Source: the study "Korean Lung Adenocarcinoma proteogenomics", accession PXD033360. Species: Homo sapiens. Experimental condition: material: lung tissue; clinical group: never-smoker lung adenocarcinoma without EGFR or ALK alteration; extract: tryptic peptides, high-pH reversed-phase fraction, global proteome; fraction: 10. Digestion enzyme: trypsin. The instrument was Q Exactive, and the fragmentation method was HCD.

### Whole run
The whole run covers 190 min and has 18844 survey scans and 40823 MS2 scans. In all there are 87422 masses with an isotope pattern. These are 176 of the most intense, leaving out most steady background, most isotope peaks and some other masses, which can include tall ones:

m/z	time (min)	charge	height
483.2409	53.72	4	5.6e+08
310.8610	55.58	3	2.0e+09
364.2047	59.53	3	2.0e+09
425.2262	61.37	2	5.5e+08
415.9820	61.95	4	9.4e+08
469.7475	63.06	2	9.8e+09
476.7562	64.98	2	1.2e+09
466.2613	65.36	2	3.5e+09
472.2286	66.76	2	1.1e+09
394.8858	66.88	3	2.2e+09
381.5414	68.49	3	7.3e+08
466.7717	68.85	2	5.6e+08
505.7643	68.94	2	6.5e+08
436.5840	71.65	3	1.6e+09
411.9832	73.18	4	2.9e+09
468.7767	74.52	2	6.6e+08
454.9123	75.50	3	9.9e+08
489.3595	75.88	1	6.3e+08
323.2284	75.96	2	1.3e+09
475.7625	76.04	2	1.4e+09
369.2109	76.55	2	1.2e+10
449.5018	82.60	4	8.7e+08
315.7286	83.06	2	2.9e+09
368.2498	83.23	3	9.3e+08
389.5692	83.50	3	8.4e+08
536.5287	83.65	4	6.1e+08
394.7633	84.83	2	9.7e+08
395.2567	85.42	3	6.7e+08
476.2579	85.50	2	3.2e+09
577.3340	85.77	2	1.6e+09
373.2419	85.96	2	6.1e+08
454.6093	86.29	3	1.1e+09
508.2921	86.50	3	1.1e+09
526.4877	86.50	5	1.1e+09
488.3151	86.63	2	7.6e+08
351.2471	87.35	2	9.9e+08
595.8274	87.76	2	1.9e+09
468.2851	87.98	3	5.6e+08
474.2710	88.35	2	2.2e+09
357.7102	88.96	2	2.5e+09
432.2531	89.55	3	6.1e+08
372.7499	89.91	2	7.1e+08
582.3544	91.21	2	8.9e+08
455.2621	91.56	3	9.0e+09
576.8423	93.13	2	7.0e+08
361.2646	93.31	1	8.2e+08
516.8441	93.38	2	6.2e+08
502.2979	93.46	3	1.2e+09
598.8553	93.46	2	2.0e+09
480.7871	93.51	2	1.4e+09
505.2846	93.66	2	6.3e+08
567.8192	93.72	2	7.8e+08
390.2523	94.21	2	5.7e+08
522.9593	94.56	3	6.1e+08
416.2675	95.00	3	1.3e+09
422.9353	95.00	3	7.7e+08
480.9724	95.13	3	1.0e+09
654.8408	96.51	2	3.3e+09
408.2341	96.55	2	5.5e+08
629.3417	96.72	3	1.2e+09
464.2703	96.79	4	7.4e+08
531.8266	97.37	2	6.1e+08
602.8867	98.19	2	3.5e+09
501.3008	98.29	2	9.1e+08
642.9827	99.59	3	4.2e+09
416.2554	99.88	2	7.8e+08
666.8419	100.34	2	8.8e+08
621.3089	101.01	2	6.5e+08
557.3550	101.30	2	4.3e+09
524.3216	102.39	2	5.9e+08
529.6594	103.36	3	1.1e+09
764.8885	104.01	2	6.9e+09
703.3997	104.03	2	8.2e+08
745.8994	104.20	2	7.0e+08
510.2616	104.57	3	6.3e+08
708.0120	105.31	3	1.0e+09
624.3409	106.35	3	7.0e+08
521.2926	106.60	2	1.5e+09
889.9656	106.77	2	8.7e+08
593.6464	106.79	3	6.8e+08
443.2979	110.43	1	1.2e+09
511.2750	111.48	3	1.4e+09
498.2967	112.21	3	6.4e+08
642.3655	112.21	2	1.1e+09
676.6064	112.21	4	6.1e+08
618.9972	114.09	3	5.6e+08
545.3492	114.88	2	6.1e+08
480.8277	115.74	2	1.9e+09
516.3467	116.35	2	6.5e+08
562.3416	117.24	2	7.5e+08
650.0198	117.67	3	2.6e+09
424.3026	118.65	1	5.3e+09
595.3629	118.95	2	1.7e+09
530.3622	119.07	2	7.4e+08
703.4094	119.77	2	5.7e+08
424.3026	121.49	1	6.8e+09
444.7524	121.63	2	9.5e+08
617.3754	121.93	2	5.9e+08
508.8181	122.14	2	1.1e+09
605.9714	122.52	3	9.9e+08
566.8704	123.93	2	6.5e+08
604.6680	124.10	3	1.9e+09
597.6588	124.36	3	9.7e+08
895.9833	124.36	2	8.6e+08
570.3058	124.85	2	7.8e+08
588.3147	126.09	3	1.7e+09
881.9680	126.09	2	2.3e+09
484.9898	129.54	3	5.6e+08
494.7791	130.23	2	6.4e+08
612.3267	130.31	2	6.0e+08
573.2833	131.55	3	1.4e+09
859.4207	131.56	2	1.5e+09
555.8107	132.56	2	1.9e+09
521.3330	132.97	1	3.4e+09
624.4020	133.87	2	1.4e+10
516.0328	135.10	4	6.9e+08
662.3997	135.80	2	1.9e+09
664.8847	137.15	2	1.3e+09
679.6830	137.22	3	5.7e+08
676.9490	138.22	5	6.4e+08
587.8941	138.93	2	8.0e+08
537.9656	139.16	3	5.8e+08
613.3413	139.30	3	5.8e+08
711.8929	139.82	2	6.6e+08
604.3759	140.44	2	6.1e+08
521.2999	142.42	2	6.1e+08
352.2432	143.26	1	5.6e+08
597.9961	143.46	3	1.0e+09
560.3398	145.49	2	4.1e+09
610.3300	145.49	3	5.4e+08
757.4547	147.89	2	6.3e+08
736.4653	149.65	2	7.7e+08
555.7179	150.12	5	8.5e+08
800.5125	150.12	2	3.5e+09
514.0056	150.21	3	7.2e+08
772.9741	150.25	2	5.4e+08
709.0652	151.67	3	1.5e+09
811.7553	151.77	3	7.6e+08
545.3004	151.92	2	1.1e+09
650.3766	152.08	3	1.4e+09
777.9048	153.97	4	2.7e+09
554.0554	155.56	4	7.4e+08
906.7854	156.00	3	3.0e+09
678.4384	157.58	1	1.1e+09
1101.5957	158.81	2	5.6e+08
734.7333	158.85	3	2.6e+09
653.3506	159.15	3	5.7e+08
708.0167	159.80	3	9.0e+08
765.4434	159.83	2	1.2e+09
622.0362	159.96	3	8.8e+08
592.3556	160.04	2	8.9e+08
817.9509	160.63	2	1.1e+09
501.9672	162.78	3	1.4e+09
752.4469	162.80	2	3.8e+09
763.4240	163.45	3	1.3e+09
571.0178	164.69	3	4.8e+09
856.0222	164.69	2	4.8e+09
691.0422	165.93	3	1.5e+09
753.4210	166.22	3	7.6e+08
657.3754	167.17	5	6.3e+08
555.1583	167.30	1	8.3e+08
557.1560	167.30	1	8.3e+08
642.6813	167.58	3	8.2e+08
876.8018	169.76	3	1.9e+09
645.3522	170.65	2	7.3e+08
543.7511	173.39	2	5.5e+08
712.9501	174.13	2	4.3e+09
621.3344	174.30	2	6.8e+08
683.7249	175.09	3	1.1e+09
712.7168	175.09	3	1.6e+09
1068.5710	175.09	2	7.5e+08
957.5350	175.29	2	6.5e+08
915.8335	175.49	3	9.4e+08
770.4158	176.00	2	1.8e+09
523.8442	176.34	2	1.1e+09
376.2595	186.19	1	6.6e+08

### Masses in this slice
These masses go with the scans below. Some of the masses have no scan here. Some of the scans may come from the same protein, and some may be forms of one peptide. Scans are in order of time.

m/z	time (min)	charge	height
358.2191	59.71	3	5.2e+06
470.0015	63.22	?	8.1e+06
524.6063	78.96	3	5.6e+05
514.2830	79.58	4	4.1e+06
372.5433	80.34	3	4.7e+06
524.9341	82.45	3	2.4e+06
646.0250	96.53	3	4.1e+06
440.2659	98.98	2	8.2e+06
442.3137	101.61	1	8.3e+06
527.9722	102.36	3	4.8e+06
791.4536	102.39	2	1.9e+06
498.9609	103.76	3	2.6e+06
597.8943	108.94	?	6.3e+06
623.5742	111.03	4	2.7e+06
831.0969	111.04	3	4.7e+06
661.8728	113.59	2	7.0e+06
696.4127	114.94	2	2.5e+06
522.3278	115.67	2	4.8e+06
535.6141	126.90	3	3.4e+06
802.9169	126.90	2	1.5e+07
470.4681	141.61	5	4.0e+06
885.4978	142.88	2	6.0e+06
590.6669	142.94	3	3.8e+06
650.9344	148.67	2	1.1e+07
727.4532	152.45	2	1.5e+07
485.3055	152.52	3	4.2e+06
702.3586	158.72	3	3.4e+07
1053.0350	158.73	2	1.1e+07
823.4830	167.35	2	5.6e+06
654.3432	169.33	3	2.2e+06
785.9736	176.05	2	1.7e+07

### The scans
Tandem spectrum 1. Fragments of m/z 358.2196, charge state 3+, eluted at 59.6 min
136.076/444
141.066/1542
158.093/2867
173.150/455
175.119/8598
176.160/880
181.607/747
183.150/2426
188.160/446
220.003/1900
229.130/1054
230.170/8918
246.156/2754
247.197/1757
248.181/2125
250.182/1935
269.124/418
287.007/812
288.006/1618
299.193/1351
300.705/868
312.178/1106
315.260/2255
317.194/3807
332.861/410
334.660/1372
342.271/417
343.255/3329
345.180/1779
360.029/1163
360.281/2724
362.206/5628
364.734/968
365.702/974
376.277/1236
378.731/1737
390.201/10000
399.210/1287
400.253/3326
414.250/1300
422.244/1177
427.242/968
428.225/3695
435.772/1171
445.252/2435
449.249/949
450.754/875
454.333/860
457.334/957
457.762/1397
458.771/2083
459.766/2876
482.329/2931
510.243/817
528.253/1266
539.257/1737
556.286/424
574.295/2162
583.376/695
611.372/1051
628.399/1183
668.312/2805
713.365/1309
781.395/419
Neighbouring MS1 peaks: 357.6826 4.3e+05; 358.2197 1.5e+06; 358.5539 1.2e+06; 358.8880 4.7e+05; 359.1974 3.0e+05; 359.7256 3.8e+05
Best candidate: (+229.16)-LREQAAR
Confidence: 99%
Next best: none found
Source protein: E3 ubiquitin-protein ligase TRIM56 (TRIM56, Q9BRZ2)
Assigned peaks: y1-NH3+ at 158.093 | y1+ at 175.119 | y2-NH3+ at 229.130 | whole tag at 230.170 | y2+ at 246.156 | b2++ at 250.182 | a1+ at 315.260 | y3+ at 317.194 | b1+ at 343.255 | y6++ at 365.702 | b4++ at 378.731 | b5++ at 414.250 | y4-H2O+ at 427.242 | y4-NH3+ at 428.225 | y4+ at 445.252 | b2-NH3+ at 482.329 | y5-H2O+ at 556.286 | y5+ at 574.295 | b3-NH3+ at 611.372 | b3+ at 628.399 | y6-NH3+ at 713.365

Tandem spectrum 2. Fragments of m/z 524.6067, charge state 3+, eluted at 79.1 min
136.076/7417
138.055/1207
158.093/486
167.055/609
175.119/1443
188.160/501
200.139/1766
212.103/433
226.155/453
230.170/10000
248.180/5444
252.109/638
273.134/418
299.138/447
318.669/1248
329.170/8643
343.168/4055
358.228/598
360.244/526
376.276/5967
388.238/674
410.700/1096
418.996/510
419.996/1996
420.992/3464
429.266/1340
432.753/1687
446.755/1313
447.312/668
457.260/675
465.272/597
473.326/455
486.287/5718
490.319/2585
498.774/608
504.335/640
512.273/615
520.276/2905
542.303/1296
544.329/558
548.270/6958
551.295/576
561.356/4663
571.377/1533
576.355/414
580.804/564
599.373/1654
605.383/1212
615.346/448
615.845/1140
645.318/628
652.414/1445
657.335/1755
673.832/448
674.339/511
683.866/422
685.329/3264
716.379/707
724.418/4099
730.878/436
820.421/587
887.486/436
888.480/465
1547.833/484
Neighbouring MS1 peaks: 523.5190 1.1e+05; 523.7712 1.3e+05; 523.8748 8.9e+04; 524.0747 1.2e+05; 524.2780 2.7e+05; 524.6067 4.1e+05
Best candidate: (+229.16)-GTC(+57.02)HYYANK(+229.16)
Confidence: 99%
Next best: none found
Source protein: Collagen alpha-2(IV) chain (COL4A2, P08572)
Assigned peaks: Y immonium at 136.076 | whole tag at 230.170 | b4++ at 343.168 | a2+ at 360.244 | y1+ at 376.276 | b2+ at 388.238 | y2+ at 490.319 | a3+ at 520.276 | y3-NH3+ at 544.329 | b3+ at 548.270 | y3+ at 561.356 | a4+ at 657.335 | b4+ at 685.329 | y4+ at 724.418 | y5+ at 887.486

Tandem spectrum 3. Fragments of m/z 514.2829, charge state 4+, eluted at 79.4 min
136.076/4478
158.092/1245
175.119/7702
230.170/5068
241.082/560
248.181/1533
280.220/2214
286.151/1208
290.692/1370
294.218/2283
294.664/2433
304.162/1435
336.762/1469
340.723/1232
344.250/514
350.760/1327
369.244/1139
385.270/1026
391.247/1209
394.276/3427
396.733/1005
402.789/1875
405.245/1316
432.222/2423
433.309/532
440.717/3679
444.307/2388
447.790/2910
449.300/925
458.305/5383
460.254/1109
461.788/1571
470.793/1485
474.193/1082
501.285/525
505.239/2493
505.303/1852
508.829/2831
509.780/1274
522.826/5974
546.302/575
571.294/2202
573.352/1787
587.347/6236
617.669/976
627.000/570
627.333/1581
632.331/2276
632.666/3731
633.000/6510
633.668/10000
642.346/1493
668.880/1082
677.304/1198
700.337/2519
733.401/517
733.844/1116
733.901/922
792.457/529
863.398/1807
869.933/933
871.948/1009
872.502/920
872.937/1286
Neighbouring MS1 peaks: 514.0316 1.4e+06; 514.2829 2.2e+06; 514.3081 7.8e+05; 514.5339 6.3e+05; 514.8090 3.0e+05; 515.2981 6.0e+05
Best candidate: (+229.16)-K(+229.16)LSQEEYERQER selected as M+1
Confidence: 99%
Next best: none found
Source protein: Transport and Golgi organization protein 1 homolog (MIA3, Q5JRA6)
Assigned peaks: Y immonium at 136.076 | y1-NH3+ at 158.092 | y1+ at 175.119 | whole tag at 230.170 | y2-H2O+ at 286.151 | b1++ at 294.218 | y4++ at 294.664 | y2+ at 304.162 | b2++ at 350.760 | b3-H2O++ at 385.270 | b3++ at 394.276 | y3+ at 432.222 | y6++ at 440.717 | b4-H2O++ at 449.300 | b4++ at 458.305 | y7++ at 505.239 | precursor-NH3++++ at 509.780 | b5++ at 522.826 | y4-NH3+ at 571.294 | b6++ at 587.347 | b11+++ at 627.000 | b11+++ isotope at 627.333 | b7++ at 668.880 | y10++ at 677.304 | y5-NH3+ at 700.337 | b8++ at 733.401 | y11++ at 733.844 | b8++ isotope at 733.901 | y6-NH3+ at 863.398

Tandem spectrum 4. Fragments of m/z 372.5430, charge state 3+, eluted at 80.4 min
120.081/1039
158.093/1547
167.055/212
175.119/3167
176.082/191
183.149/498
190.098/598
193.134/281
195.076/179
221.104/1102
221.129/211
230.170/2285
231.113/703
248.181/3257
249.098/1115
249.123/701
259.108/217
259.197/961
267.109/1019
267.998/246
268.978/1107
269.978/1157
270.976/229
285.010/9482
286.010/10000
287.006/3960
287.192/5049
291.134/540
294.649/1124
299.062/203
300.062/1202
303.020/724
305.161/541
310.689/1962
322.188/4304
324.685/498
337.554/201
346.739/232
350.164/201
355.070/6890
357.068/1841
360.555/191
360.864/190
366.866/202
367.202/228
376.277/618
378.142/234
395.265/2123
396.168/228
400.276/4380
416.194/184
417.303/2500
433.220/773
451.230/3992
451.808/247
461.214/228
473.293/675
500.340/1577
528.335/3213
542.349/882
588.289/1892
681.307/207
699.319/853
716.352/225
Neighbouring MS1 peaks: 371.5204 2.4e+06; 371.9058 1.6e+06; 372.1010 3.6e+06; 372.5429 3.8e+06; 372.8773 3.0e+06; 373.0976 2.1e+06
Best candidate: (+229.16)-GLQHEFR
Confidence: 99%
Next best: none found
Source protein: WD repeat-containing protein 81 (WDR81, Q562E7)
Assigned peaks: F immonium at 120.081 | y1-NH3+ at 158.093 | y1+ at 175.119 | whole tag at 230.170 | a1+ at 259.197 | b1+ at 287.192 | y4++ at 294.649 | y2-NH3+ at 305.161 | y2+ at 322.188 | b4-NH3++ at 324.685 | y5-NH3++ at 350.164 | precursor-NH3+++ at 366.866 | precursor-NH3+++ isotope at 367.202 | b2+ at 400.276 | y3-H2O+ at 433.220 | y3+ at 451.230 | a3+ at 500.340 | b3+ at 528.335 | y4+ at 588.289 | y5-NH3+ at 699.319 | y5+ at 716.352

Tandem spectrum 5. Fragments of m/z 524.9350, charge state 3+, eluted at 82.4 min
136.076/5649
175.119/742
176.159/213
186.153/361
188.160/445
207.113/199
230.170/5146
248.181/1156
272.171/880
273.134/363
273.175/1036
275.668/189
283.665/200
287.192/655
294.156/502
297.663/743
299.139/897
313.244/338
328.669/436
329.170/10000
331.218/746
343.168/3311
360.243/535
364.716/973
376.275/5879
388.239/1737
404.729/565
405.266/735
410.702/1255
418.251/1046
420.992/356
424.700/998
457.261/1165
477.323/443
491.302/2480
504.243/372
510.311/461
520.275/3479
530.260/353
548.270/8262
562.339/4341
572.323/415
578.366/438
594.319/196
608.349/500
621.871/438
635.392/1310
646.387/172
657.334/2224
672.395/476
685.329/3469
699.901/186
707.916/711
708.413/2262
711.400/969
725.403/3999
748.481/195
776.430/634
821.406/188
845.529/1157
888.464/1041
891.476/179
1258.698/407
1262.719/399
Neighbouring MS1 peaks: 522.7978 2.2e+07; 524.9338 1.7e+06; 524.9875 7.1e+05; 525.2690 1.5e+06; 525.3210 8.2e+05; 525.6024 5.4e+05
Against scan 2, the neutral mass is about 0.98 Da heavier. Recurring here: that scan's b2+, b3+, b4+, b4++ and y1+. Shifted by that mass: scan 2's y2+ to 491.302, y3+ to 562.339, y4+ to 725.403, y5+ to 888.464.
Best candidate: (+229.16)-GTC(+57.02)HYYAN(+0.98)K(+229.16)
Confidence: 99%
Next best: none found
Source protein: Collagen alpha-2(IV) chain (COL4A2, P08572)
Assigned peaks: Y immonium at 136.076 | whole tag at 230.170 | b1+ at 287.192 | b4++ at 343.168 | a2+ at 360.243 | y1+ at 376.275 | b2+ at 388.239 | b5++ at 424.700 | y2+ at 491.302 | a3+ at 520.275 | b3-H2O+ at 530.260 | b3+ at 548.270 | y3+ at 562.339 | a4+ at 657.334 | b4+ at 685.329 | y4+ at 725.403 | y5+ at 888.464

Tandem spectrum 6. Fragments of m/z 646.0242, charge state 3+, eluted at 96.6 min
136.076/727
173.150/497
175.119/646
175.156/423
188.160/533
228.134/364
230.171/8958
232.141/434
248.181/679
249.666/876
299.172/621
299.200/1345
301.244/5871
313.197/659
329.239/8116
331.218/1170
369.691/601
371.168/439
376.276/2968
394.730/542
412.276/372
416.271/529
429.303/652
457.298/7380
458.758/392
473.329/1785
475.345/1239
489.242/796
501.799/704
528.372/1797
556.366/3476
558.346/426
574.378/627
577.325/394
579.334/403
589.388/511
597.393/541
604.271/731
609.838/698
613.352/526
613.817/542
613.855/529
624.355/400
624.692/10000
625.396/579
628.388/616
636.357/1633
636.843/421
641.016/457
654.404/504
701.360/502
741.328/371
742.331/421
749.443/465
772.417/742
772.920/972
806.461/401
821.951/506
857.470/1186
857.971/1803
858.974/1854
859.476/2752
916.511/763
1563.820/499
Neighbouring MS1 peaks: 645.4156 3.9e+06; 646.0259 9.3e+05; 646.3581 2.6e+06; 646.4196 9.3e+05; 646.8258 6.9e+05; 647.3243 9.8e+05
Best candidate: (+229.16)-VM(+15.99)LESEREQNVK(+229.16)
Confidence: 99%
Next best: none found
Source protein: Transport and Golgi organization protein 1 homolog (MIA3, Q5JRA6)
Assigned peaks: whole tag at 230.171 | a1+ at 301.244 | b1+ at 329.239 | y1+ at 376.276 | b2-CH4SO+ at 412.276 | y2+ at 475.345 | y6++ at 501.799 | y3+ at 589.388 | y8++ at 609.838 | precursor-CH4SO+++ at 624.692 | b4-CH4SO+ at 654.404

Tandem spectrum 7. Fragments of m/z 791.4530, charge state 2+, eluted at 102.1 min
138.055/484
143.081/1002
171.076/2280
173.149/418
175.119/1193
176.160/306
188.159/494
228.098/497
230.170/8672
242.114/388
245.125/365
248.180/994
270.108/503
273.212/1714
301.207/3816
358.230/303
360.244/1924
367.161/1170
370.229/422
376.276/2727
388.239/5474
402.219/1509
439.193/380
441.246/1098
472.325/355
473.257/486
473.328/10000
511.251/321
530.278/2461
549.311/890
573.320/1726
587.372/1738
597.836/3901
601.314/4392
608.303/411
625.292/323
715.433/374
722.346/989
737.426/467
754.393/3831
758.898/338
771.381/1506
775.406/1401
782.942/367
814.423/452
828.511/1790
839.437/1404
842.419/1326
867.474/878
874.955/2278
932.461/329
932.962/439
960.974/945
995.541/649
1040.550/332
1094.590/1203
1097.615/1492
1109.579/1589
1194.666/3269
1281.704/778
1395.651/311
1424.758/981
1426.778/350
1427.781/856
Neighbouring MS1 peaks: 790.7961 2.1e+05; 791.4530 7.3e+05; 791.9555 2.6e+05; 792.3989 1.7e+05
Best candidate: (+229.16)-ASPPGDLQNPK(+229.16)
Confidence: 99%
Next best: none found
Source protein: DNA fragmentation factor subunit alpha (DFFA, O00273)
Assigned peaks: whole tag at 230.170 | PGD internal at 270.108 | a1+ at 273.212 | b1+ at 301.207 | a2+ at 360.244 | PPGD internal at 367.161 | b2-H2O+ at 370.229 | y1+ at 376.276 | b2+ at 388.239 | y2+ at 473.328 | PGDLQ internal at 511.251 | y8++ at 549.311 | y3+ at 587.372 | y9++ at 597.836 | PPGDLQ internal at 608.303 | PGDLQN internal at 625.292 | y4+ at 715.433 | b6+ at 754.393 | precursor-NH3++ at 782.942 | y5+ at 828.511 | b7+ at 867.474 | b8+ at 995.541 | y8+ at 1097.615 | b9+ at 1109.579 | y9+ at 1194.666 | y10+ at 1281.704

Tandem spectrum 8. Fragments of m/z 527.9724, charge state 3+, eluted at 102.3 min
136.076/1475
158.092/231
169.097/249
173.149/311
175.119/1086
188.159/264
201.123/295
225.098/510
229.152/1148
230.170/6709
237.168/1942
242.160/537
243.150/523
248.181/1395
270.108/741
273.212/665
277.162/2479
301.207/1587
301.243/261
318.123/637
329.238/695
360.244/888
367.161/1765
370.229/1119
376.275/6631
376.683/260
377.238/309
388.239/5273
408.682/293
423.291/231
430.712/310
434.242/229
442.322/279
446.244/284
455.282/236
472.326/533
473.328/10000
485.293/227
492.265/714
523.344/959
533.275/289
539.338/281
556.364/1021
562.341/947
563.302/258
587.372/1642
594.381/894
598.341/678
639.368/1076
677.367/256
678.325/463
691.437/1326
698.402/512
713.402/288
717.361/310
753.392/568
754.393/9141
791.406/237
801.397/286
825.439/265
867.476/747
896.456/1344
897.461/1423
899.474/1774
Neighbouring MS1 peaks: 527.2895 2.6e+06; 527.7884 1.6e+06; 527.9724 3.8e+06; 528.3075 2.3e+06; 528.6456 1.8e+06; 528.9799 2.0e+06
Same neutral mass as scan 7, in a different charge state and at about the same time. Shared peaks include that scan's b1+, b2+, b6+, b7+, y1+, y2+ and y3+.
Best candidate: (+229.16)-ASPPGDLQNPK(+229.16)
Confidence: 99%
Next best: none found
Source protein: DNA fragmentation factor subunit alpha (DFFA, O00273)
Assigned peaks: whole tag at 230.170 | y2++ at 237.168 | PGD internal at 270.108 | a1+ at 273.212 | b1+ at 301.207 | a2+ at 360.244 | PPGD internal at 367.161 | b2-H2O+ at 370.229 | y1+ at 376.275 | b2+ at 388.239 | y2+ at 473.328 | b3+ at 485.293 | y3+ at 587.372 | b5+ at 639.368 | y4-NH3+ at 698.402 | b6+ at 754.393 | b7+ at 867.476

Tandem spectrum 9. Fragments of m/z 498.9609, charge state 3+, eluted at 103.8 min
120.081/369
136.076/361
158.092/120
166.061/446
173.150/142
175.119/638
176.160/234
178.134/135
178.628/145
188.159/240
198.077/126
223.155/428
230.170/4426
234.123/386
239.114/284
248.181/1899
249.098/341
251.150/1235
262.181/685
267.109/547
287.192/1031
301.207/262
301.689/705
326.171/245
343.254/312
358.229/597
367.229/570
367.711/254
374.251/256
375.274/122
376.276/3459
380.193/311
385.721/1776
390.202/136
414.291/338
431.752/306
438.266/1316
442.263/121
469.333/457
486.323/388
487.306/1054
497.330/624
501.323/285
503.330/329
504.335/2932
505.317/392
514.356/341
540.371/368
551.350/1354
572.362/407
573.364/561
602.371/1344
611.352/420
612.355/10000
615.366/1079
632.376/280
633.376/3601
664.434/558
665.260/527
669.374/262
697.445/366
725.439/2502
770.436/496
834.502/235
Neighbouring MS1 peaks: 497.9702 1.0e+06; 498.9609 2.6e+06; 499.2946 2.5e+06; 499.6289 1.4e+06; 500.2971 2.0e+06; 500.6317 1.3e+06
Best candidate: (+229.16)-GPLDLHEQK(+229.16)
Confidence: 99%
Next best: none found
Source protein: Cullin-7 (CUL7, Q14999)
Assigned peaks: LH-CO internal at 223.155 | whole tag at 230.170 | HE-CO internal at 239.114 | HE-H2O internal at 249.098 | LH internal at 251.150 | HE internal at 267.109 | b1+ at 287.192 | PLD internal at 326.171 | y1+ at 376.276 | LHE internal at 380.193 | y4++ at 385.721 | b6++ at 431.752 | y5++ at 442.263 | a3+ at 469.333 | y2-H2O+ at 486.323 | y2-NH3+ at 487.306 | b3+ at 497.330 | y2+ at 504.335 | b4+ at 612.355 | y3-H2O+ at 615.366 | y3+ at 633.376 | a5+ at 697.445 | b5+ at 725.439 | y4+ at 770.436

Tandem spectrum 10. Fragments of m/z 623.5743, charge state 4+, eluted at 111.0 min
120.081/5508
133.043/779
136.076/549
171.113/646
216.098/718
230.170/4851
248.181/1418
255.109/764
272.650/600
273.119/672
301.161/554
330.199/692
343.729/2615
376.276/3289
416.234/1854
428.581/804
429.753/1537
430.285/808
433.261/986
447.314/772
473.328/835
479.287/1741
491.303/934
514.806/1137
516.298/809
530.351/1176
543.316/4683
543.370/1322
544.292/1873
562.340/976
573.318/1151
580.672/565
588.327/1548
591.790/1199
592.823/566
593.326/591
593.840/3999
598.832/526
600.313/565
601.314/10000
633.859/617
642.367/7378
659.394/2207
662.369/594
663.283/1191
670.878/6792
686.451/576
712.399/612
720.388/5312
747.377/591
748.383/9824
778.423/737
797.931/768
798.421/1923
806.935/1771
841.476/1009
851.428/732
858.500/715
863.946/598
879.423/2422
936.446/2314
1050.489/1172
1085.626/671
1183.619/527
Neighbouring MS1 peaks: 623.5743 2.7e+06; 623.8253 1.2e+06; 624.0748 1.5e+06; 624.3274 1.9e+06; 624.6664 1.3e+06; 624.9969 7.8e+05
Best candidate: (+229.16)-GEQGFMGNTGPTGAVGDRGPK(+229.16)
Confidence: 99%
Next best: none found
Source protein: Collagen alpha-2(IV) chain (COL4A2, P08572)
Assigned peaks: F immonium at 120.081 | AV internal at 171.113 | NT internal at 216.098 | whole tag at 230.170 | GNT-H2O internal at 255.109 | GNT internal at 273.119 | y4++ at 343.729 | y1+ at 376.276 | b2+ at 416.234 | y11+++ at 428.581 | y6++ at 429.753 | y2+ at 473.328 | y7++ at 479.287 | y8++ at 514.806 | a3+ at 516.298 | y3+ at 530.351 | y9++ at 543.316 | b3+ at 544.292 | a4+ at 573.318 | y10++ at 593.840 | b4+ at 601.314 | y11-NH3++ at 633.859 | y11++ at 642.367 | y12-NH3++ at 662.369 | y12++ at 670.878 | y4+ at 686.451 | y13-H2O++ at 712.399 | a5+ at 720.388 | b5+ at 748.383 | y14++ at 778.423 | y15-H2O++ at 797.931 | y15-NH3++ at 798.421 | y15++ at 806.935 | y6-NH3+ at 841.476 | a6+ at 851.428 | y6+ at 858.500 | y16-NH3++ at 863.946 | b6+ at 879.423 | b7+ at 936.446 | b8+ at 1050.489 | y9+ at 1085.626

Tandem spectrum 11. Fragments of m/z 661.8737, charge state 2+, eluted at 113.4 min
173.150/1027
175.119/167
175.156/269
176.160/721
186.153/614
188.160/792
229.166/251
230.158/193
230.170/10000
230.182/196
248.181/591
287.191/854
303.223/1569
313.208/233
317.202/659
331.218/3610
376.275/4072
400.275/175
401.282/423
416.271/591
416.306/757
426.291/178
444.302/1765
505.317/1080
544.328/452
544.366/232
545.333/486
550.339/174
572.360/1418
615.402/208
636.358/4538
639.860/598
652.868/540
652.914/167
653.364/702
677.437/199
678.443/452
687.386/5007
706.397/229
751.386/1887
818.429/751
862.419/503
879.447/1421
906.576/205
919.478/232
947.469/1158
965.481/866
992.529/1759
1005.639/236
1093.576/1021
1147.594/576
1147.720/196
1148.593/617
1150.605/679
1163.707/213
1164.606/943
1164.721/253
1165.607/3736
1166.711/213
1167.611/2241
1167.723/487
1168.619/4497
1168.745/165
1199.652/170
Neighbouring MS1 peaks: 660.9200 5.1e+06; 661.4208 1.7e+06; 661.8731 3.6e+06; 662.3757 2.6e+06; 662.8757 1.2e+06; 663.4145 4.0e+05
Best candidate: (+229.16)-TLQDMEK(+229.16)
Confidence: 99%
Next best: none found
Source protein: Transport and Golgi organization protein 1 homolog (MIA3, Q5JRA6)
Assigned peaks: whole tag at 230.170 | a1+ at 303.223 | b1+ at 331.218 | y1+ at 376.275 | a2+ at 416.306 | b2-H2O+ at 426.291 | b2+ at 444.302 | y2+ at 505.317 | a3+ at 544.366 | b3+ at 572.360 | y3+ at 636.358 | precursor-H2O++ at 652.868 | precursor-NH3++ at 653.364 | b4+ at 687.386 | y4+ at 751.386 | b5+ at 818.429 | y5-NH3+ at 862.419 | y5+ at 879.447 | a6+ at 919.478 | b6+ at 947.469 | y6+ at 992.529

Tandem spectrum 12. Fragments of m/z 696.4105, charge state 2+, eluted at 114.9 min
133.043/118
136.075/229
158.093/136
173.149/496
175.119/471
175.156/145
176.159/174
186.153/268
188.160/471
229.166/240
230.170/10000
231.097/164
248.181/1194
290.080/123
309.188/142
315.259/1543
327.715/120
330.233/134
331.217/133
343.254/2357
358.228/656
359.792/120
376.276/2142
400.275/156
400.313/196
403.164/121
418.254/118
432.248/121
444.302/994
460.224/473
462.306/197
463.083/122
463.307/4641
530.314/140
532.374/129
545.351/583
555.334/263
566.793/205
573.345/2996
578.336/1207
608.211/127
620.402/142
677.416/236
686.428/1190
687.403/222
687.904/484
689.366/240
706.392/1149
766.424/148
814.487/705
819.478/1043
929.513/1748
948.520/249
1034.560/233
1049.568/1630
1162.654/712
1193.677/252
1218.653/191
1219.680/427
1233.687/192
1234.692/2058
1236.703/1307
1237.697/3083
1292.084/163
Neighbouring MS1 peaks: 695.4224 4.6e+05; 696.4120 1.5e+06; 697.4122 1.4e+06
Best candidate: (+229.16)-ITEIQDSK(+229.16)
Confidence: 99%
Next best: none found
Source protein: Nuclear valosin-containing protein-like (NVL, O15381)
Assigned peaks: whole tag at 230.170 | TE internal at 231.097 | a1+ at 315.259 | b1+ at 343.254 | y1+ at 376.276 | b2+ at 444.302 | y2+ at 463.307 | a3+ at 545.351 | b3-H2O+ at 555.334 | b3+ at 573.345 | y3+ at 578.336 | b4+ at 686.428 | precursor-H2O++ at 687.403 | precursor-NH3++ at 687.904 | y4-NH3+ at 689.366 | y4+ at 706.392 | b5+ at 814.487 | y5+ at 819.478 | b6+ at 929.513 | y6+ at 948.520 | y7+ at 1049.568

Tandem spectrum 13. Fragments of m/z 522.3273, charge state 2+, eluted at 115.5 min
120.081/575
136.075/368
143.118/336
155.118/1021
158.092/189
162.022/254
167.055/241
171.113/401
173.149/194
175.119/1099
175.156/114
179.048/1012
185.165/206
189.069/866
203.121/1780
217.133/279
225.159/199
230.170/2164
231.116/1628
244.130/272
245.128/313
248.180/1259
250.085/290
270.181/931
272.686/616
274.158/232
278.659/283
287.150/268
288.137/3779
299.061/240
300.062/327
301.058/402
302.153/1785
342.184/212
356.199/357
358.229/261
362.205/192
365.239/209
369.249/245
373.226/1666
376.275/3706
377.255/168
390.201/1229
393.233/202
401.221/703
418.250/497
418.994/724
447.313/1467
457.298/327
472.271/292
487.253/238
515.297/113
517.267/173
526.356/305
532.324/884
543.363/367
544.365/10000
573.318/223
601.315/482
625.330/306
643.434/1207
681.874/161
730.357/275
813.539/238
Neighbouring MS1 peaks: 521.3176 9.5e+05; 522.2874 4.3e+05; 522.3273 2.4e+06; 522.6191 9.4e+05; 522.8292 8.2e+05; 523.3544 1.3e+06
Best candidate: VMGLVPAK(+229.16)
Confidence: 99%
Next best: none found
Source protein: Fatty acid synthase (FASN, P49327)
Assigned peaks: GL-CO internal at 143.118 | GL internal at 171.113 | MG internal at 189.069 | a2+ at 203.121 | whole tag at 230.170 | b2+ at 231.116 | GLV internal at 270.181 | b3+ at 288.137 | MGL internal at 302.153 | a4+ at 373.226 | y1+ at 376.275 | b4+ at 401.221 | y2+ at 447.313 | y3-H2O+ at 526.356 | y3+ at 544.365 | y4+ at 643.434 | y6+ at 813.539

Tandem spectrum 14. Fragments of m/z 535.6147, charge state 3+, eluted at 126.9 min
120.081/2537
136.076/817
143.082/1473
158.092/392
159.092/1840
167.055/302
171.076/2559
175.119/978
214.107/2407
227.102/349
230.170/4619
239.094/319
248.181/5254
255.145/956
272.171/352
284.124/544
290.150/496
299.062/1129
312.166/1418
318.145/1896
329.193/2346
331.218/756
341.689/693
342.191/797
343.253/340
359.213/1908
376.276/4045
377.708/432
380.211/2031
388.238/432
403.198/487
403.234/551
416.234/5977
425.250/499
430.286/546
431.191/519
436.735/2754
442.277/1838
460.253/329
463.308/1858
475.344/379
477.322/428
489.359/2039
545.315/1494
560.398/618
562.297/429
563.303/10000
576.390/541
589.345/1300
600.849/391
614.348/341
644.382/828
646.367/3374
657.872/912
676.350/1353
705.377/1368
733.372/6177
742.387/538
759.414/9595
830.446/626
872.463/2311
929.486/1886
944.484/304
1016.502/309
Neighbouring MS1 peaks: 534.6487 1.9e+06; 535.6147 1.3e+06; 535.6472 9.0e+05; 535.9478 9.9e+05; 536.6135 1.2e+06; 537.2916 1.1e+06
Best candidate: (+229.16)-EGFP(+15.99)GP(+15.99)P(+15.99)GFIGPR
Confidence: 90%
Next best: none found
Source protein: Collagen alpha-2(IV) chain (COL4A2, P08572)
Assigned peaks: F immonium at 120.081 | P(+15.99)G-CO internal at 143.082 | y1-NH3+ at 158.092 | P(+15.99)G internal at 171.076 | y1+ at 175.119 | P(+15.99)P(+15.99) internal at 227.102 | whole tag at 230.170 | y2-NH3+ at 255.145 | y2+ at 272.171 | P(+15.99)GP(+15.99) internal at 284.124 | y3-NH3+ at 312.166 | GFP(+15.99) internal at 318.145 | y3+ at 329.193 | a1+ at 331.218 | b1+ at 359.213 | y7++ at 380.211 | a2+ at 388.238 | b2+ at 416.234 | y4-NH3+ at 425.250 | FP(+15.99)GP(+15.99) internal at 431.191 | y8++ at 436.735 | y4+ at 442.277 | b3+ at 563.303 | y5+ at 589.345 | y6+ at 646.367 | b4+ at 676.350 | a5+ at 705.377 | b5+ at 733.372 | y7-NH3+ at 742.387 | y7+ at 759.414 | y8+ at 872.463 | y9+ at 929.486

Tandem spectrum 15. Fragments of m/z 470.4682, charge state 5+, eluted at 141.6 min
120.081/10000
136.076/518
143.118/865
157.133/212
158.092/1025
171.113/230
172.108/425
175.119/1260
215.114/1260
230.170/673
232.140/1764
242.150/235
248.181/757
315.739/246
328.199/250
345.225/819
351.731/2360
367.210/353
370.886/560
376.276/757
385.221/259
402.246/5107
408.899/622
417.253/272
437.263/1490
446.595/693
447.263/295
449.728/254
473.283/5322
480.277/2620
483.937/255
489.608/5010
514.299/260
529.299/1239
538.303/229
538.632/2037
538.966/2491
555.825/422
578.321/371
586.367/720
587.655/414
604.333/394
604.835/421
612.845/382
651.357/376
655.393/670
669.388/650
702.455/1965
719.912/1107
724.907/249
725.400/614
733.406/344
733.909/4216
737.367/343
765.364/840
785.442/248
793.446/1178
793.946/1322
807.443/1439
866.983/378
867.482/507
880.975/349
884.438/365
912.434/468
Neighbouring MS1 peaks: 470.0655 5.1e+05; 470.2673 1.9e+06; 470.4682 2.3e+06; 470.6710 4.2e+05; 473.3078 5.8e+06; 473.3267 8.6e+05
Best candidate: (+229.16)-K(+229.16)DHRDNLEFFLAGIGR selected as M+2
Confidence: 99%
Next best: none found
Source protein: Fatty acid synthase (FASN, P49327)
Assigned peaks: F immonium at 120.081 | GI-CO internal at 143.118 | y1-NH3+ at 158.092 | GI internal at 171.113 | y1+ at 175.119 | y2-NH3+ at 215.114 | whole tag at 230.170 | y2+ at 232.140 | LAG internal at 242.150 | y3-NH3+ at 328.199 | y3+ at 345.225 | b2++ at 351.731 | b5+++ at 370.886 | y4-NH3+ at 385.221 | y4+ at 402.246 | b6+++ at 408.899 | b7+++ at 446.595 | y5+ at 473.283 | b8+++ at 489.608 | b9+++ at 538.632 | b9+++ isotope at 538.966 | b5++ at 555.825 | y6+ at 586.367 | b10+++ at 587.655 | b6-NH3++ at 604.333 | b6-NH3++ isotope at 604.835 | b6++ at 612.845 | b7++ at 669.388 | b2+ at 702.455 | b8-H2O++ at 724.907 | b8-NH3++ at 725.400 | b8++ at 733.909 | b9++ at 807.443 | b10++ at 880.975

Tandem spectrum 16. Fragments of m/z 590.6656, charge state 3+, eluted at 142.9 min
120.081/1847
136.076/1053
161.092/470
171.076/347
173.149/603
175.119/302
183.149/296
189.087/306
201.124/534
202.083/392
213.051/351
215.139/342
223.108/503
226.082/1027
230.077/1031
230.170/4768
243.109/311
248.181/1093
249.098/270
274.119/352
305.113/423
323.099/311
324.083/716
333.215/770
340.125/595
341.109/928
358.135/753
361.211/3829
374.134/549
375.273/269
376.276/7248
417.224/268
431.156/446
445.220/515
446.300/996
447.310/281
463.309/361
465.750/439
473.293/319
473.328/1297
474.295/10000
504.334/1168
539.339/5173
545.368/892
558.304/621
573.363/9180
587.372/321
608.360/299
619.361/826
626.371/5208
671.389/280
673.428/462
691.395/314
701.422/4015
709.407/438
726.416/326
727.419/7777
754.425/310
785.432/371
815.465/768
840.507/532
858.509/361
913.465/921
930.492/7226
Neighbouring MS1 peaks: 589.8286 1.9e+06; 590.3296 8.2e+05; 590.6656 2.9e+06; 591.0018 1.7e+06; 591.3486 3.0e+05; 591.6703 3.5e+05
Best candidate: (+229.16)-MLVQNDITSYK(+229.16)
Confidence: 99%
Next best: none found
Source protein: Acyl-coenzyme A synthetase ACSM3, mitochondrial (ACSM3, Q53FZ2)
Assigned peaks: Y immonium at 136.076 | TS-CO internal at 161.092 | TS-H2O internal at 171.076 | TS internal at 189.087 | ND-CO internal at 202.083 | IT internal at 215.139 | ND internal at 230.077 | whole tag at 230.170 | QN internal at 243.109 | a1+ at 333.215 | QND internal at 358.135 | b1+ at 361.211 | y1+ at 376.276 | a2+ at 446.300 | b2+ at 474.295 | y2+ at 539.339 | a3+ at 545.368 | b3+ at 573.363 | y3-H2O+ at 608.360 | y3+ at 626.371 | a4+ at 673.428 | b4+ at 701.422 | y4-H2O+ at 709.407 | y4+ at 727.419 | b5+ at 815.465 | y5+ at 840.507 | b6-NH3+ at 913.465 | b6+ at 930.492

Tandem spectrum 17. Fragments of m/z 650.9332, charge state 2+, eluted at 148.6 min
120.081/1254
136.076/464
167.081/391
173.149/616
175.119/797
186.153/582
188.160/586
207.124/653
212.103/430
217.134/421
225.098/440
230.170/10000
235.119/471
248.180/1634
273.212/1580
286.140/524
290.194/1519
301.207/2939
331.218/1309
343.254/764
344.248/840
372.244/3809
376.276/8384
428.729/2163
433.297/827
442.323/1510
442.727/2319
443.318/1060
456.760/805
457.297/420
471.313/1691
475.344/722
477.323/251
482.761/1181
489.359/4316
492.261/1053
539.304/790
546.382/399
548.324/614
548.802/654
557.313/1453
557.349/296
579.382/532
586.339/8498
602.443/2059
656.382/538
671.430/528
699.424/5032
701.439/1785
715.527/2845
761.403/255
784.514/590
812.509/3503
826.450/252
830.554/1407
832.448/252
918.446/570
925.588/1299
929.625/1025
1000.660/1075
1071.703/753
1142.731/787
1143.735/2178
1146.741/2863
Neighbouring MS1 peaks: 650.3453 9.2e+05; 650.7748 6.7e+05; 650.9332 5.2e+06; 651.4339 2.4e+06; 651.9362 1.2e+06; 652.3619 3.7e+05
Best candidate: (+229.16)-AAVDLIIK(+229.16)
Confidence: 99%
Next best: none found
Source protein: Fatty acid synthase (FASN, P49327)
Assigned peaks: whole tag at 230.170 | a1+ at 273.212 | AVD internal at 286.140 | b1+ at 301.207 | a2+ at 344.248 | b2+ at 372.244 | y1+ at 376.276 | a3+ at 443.318 | b3+ at 471.313 | y2+ at 489.359 | b4+ at 586.339 | y3+ at 602.443 | a5+ at 671.430 | b5+ at 699.424 | y4+ at 715.527 | a6+ at 784.514 | b6+ at 812.509 | y5+ at 830.554 | b7+ at 925.588 | y6+ at 929.625 | y7+ at 1000.660

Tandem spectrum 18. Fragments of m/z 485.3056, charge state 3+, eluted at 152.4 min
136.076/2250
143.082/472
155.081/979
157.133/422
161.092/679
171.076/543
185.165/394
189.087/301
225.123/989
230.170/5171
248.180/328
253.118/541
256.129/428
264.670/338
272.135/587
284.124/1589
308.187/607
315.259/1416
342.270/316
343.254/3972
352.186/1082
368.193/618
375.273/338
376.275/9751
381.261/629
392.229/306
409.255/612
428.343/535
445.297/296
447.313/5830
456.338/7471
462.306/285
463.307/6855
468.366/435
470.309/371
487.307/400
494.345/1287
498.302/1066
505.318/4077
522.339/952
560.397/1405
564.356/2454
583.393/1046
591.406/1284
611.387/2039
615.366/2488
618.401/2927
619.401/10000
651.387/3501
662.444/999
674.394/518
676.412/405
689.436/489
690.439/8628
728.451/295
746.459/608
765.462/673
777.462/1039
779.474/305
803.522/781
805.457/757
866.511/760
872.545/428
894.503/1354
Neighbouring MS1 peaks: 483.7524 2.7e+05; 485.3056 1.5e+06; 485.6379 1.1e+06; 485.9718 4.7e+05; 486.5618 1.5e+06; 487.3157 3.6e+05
Best candidate: (+229.16)-ILYALSTSK(+229.16)
Confidence: 99%
Next best: none found
Source protein: Endoplasmic reticulum aminopeptidase 2 (ERAP2, Q6P179)
Assigned peaks: Y immonium at 136.076 | ST-CO internal at 161.092 | ST-H2O internal at 171.076 | ST internal at 189.087 | whole tag at 230.170 | a1+ at 315.259 | b1+ at 343.254 | y1+ at 376.275 | y6-H2O++ at 409.255 | a2+ at 428.343 | y2-H2O+ at 445.297 | b2+ at 456.338 | y2+ at 463.307 | y3+ at 564.356 | a3+ at 591.406 | b3+ at 619.401 | y4+ at 651.387 | a4+ at 662.444 | b4+ at 690.439 | y5-H2O+ at 746.459 | b5+ at 803.522 | b6-H2O+ at 872.545

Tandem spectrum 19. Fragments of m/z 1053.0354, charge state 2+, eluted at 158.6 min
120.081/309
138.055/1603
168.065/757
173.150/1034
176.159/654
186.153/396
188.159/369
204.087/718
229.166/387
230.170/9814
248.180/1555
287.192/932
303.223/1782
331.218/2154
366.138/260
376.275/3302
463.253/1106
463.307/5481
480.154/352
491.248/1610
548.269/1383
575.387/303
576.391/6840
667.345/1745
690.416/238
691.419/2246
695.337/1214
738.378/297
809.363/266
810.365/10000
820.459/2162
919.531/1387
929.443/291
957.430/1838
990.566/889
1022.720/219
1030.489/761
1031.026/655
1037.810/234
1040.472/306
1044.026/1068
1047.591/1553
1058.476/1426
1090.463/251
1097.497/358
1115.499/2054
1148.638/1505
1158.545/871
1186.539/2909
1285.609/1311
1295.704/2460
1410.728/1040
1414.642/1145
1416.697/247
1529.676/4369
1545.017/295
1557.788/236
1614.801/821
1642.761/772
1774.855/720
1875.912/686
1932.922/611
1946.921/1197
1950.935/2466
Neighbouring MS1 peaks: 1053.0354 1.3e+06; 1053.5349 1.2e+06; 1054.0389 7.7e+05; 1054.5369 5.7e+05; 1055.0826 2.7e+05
Best candidate: (+229.16)-TC(+57.02)GFDFTGAVEDISK(+229.16)
Confidence: 99%
Next best: none found
Source protein: Aspartate aminotransferase, mitochondrial (GOT2, P00505)
Assigned peaks: F immonium at 120.081 | whole tag at 230.170 | a1+ at 303.223 | b1+ at 331.218 | y1+ at 376.275 | a2+ at 463.253 | y2+ at 463.307 | C(+57.02)GFD internal at 480.154 | b2+ at 491.248 | b3+ at 548.269 | y3+ at 576.391 | a4+ at 667.345 | y4+ at 691.419 | b4+ at 695.337 | b5+ at 810.365 | y5+ at 820.459 | y6+ at 919.531 | a6+ at 929.443 | b6+ at 957.430 | y7+ at 990.566 | a7+ at 1030.489 | b7-H2O+ at 1040.472 | precursor-H2O++ at 1044.026 | y8+ at 1047.591 | b7+ at 1058.476 | b8-H2O+ at 1097.497 | b8+ at 1115.499 | y9+ at 1148.638 | a9+ at 1158.545 | b9+ at 1186.539 | b10+ at 1285.609 | y10+ at 1295.704 | y11+ at 1410.728 | b11+ at 1414.642 | b12+ at 1529.676 | y12+ at 1557.788 | b13+ at 1642.761 | y14+ at 1774.855

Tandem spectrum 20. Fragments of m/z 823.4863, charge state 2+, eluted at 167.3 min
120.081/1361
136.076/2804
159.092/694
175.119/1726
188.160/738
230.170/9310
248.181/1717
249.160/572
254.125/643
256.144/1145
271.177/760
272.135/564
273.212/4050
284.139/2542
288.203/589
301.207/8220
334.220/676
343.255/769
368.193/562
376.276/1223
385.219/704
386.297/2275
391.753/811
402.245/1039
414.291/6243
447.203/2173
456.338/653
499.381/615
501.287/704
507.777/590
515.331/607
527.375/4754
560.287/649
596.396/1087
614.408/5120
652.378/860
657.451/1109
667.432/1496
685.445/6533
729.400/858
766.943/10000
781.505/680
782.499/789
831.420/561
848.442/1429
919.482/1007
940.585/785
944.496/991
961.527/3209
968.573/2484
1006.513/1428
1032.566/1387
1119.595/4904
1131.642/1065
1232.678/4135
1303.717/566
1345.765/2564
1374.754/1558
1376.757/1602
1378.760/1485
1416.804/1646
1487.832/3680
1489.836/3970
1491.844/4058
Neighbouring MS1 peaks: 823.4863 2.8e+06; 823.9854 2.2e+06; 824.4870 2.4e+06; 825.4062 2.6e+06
Best candidate: (+229.16)-ALLSAPWYLNRI
Confidence: 99%
Next best: none found
Source protein: Beta-hexosaminidase subunit alpha (HEXA, P06865)
Assigned peaks: Y immonium at 136.076 | W immonium at 159.092 | whole tag at 230.170 | PW-CO internal at 256.144 | y2-NH3+ at 271.177 | a1+ at 273.212 | PW internal at 284.139 | y2+ at 288.203 | b1+ at 301.207 | y3-NH3+ at 385.219 | a2+ at 386.297 | y3+ at 402.245 | b2+ at 414.291 | PWY internal at 447.203 | a3+ at 499.381 | y4+ at 515.331 | b3+ at 527.375 | PWYL internal at 560.287 | b4-H2O+ at 596.396 | b4+ at 614.408 | a5+ at 657.451 | b5-H2O+ at 667.432 | b5+ at 685.445 | b6+ at 782.499 | a7+ at 940.585 | y7-NH3+ at 944.496 | y7+ at 961.527 | b7+ at 968.573 | y8+ at 1032.566 | y9+ at 1119.595 | b8+ at 1131.642 | y10+ at 1232.678 | y11+ at 1345.765

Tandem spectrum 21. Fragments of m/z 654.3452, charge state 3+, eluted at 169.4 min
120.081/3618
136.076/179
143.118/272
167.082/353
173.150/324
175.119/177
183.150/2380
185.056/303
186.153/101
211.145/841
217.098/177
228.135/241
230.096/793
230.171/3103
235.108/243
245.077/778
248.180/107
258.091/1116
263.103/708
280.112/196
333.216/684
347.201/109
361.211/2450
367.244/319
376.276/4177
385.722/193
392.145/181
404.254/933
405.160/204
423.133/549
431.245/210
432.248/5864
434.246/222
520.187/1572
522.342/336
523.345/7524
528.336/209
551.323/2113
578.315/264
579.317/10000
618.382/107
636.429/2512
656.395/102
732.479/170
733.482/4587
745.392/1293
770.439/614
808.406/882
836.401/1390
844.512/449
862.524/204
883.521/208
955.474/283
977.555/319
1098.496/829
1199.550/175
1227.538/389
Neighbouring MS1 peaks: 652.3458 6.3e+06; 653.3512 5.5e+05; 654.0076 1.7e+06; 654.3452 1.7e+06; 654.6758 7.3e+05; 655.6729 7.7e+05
Best candidate: (+229.16)-MAFPC(+57.02)FDEPLFK(+229.16) selected as M+1
Confidence: 99%
Next best: none found
Source protein: Endoplasmic reticulum aminopeptidase 2 (ERAP2, Q6P179)
Assigned peaks: F immonium at 120.081 | PL-CO internal at 183.150 | PL internal at 211.145 | PC(+57.02)-CO internal at 230.096 | whole tag at 230.171 | FD-CO internal at 235.108 | DE internal at 245.077 | PC(+57.02) internal at 258.091 | FD internal at 263.103 | a1+ at 333.216 | b1+ at 361.211 | y4++ at 367.244 | y1+ at 376.276 | FDE internal at 392.145 | a2+ at 404.254 | FPC(+57.02) internal at 405.160 | C(+57.02)FD internal at 423.133 | b2+ at 432.248 | PC(+57.02)FD internal at 520.187 | y2+ at 523.345 | a3+ at 551.323 | b3+ at 579.317 | y3+ at 636.429 | y4+ at 733.482 | a5+ at 808.406 | b5+ at 836.401 | y5-H2O+ at 844.512 | y5+ at 862.524 | y6+ at 977.555 | b7+ at 1098.496 | a8+ at 1199.550 | b8+ at 1227.538

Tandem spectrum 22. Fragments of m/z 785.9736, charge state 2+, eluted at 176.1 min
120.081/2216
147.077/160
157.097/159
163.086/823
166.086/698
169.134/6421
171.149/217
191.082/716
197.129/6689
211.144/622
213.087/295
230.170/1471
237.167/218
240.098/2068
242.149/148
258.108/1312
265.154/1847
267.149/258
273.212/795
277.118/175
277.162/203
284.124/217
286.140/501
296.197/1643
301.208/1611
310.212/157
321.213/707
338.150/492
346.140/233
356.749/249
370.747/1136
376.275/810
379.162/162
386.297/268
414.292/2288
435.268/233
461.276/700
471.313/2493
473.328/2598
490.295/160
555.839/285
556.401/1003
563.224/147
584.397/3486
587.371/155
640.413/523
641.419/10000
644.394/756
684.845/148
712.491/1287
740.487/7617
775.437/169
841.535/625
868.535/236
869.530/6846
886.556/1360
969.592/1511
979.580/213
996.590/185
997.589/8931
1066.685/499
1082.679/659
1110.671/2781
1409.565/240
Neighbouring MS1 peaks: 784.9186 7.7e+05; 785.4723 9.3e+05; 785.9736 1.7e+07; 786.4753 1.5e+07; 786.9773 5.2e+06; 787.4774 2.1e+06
Best candidate: (+229.16)-ALGLGVEQLPVVF
Confidence: 99%
Next best: none found
Source protein: Fatty acid synthase (FASN, P49327)
Assigned peaks: F immonium at 120.081 | GV internal at 157.097 | y1+ at 166.086 | PV-CO internal at 169.134 | PV internal at 197.129 | LP internal at 211.144 | whole tag at 230.170 | EQ-H2O internal at 240.098 | QL internal at 242.149 | EQ internal at 258.108 | y2+ at 265.154 | a1+ at 273.212 | GVE internal at 286.140 | PVV internal at 296.197 | b1+ at 301.208 | LPV internal at 310.212 | a2+ at 386.297 | b2+ at 414.292 | y4+ at 461.276 | b3+ at 471.313 | a4+ at 556.401 | b4+ at 584.397 | b5+ at 641.419 | a6+ at 712.491 | b6+ at 740.487 | a7+ at 841.535 | b7+ at 869.530 | a8+ at 969.592 | b8-H2O+ at 979.580 | b8+ at 997.589 | a9+ at 1082.679 | b9+ at 1110.671

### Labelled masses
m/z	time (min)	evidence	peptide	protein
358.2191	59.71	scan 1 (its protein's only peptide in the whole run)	(+229.16)-LREQAAR	TRIM56 (rests on one peptide)
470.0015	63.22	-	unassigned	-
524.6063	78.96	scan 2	(+229.16)-GTC(+57.02)HYYANK(+229.16)	COL4A2
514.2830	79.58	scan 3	(+229.16)-K(+229.16)LSQEEYERQER selected as M+1	MIA3
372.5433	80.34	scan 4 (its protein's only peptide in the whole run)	(+229.16)-GLQHEFR	WDR81 (rests on one peptide)
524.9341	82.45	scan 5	(+229.16)-GTC(+57.02)HYYAN(+0.98)K(+229.16)	COL4A2
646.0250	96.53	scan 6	(+229.16)-VM(+15.99)LESEREQNVK(+229.16)	MIA3
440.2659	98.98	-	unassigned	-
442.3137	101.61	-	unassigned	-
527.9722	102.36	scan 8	(+229.16)-ASPPGDLQNPK(+229.16)	DFFA
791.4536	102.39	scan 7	(+229.16)-ASPPGDLQNPK(+229.16)	DFFA
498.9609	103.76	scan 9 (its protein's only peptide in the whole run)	(+229.16)-GPLDLHEQK(+229.16)	CUL7 (rests on one peptide)
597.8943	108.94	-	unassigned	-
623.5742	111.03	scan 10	(+229.16)-GEQGFMGNTGPTGAVGDRGPK(+229.16)	COL4A2
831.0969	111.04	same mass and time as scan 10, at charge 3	(+229.16)-GEQGFMGNTGPTGAVGDRGPK(+229.16)	COL4A2
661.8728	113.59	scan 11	(+229.16)-TLQDMEK(+229.16)	MIA3
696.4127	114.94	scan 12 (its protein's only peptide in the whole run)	(+229.16)-ITEIQDSK(+229.16)	NVL (rests on one peptide)
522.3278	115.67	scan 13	VMGLVPAK(+229.16)	FASN
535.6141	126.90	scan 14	(+229.16)-EGFP(+15.99)GP(+15.99)P(+15.99)GFIGPR	COL4A2
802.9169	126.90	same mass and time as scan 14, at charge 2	(+229.16)-EGFP(+15.99)GP(+15.99)P(+15.99)GFIGPR	COL4A2
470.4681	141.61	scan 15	(+229.16)-K(+229.16)DHRDNLEFFLAGIGR selected as M+2	FASN
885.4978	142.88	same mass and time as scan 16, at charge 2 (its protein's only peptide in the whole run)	(+229.16)-MLVQNDITSYK(+229.16)	ACSM3 (rests on one peptide)
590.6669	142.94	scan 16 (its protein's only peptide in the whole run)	(+229.16)-MLVQNDITSYK(+229.16)	ACSM3 (rests on one peptide)
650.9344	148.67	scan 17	(+229.16)-AAVDLIIK(+229.16)	FASN
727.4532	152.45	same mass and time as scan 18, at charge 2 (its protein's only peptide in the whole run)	(+229.16)-ILYALSTSK(+229.16)	ERAP2 (rests on one peptide)
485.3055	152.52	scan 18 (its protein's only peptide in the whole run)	(+229.16)-ILYALSTSK(+229.16)	ERAP2 (rests on one peptide)
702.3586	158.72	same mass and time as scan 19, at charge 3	(+229.16)-TC(+57.02)GFDFTGAVEDISK(+229.16)	GOT2
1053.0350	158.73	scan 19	(+229.16)-TC(+57.02)GFDFTGAVEDISK(+229.16)	GOT2
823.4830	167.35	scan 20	(+229.16)-ALLSAPWYLNRI	HEXA
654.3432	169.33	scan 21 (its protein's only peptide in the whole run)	(+229.16)-MAFPC(+57.02)FDEPLFK(+229.16) selected as M+1	ERAP2 (rests on one peptide)
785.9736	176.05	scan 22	(+229.16)-ALGLGVEQLPVVF	FASN

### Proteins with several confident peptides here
- Scans 2, 5, 10 and 14: 3 peptides of Collagen alpha-2(IV) chain (COL4A2, P08572). These scans cover residues 728-740, 1350-1370 and 1663-1671 of its 1712 residues.
- Scans 3, 6 and 11: 3 peptides of Transport and Golgi organization protein 1 homolog (MIA3, Q5JRA6). These scans cover residues 161-167, 1288-1299 and 1537-1548 of its 1907 residues.
- Scans 13, 15, 17 and 22: 4 peptides of Fatty acid synthase (FASN, P49327). These scans cover residues 787-802, 902-914, 1613-1620 and 2399-2406 of its 2511 residues.
- Scans 18 and 21: 2 peptides of Endoplasmic reticulum aminopeptidase 2 (ERAP2, Q6P179). These scans cover residues 206-217 and 824-832 of its 960 residues.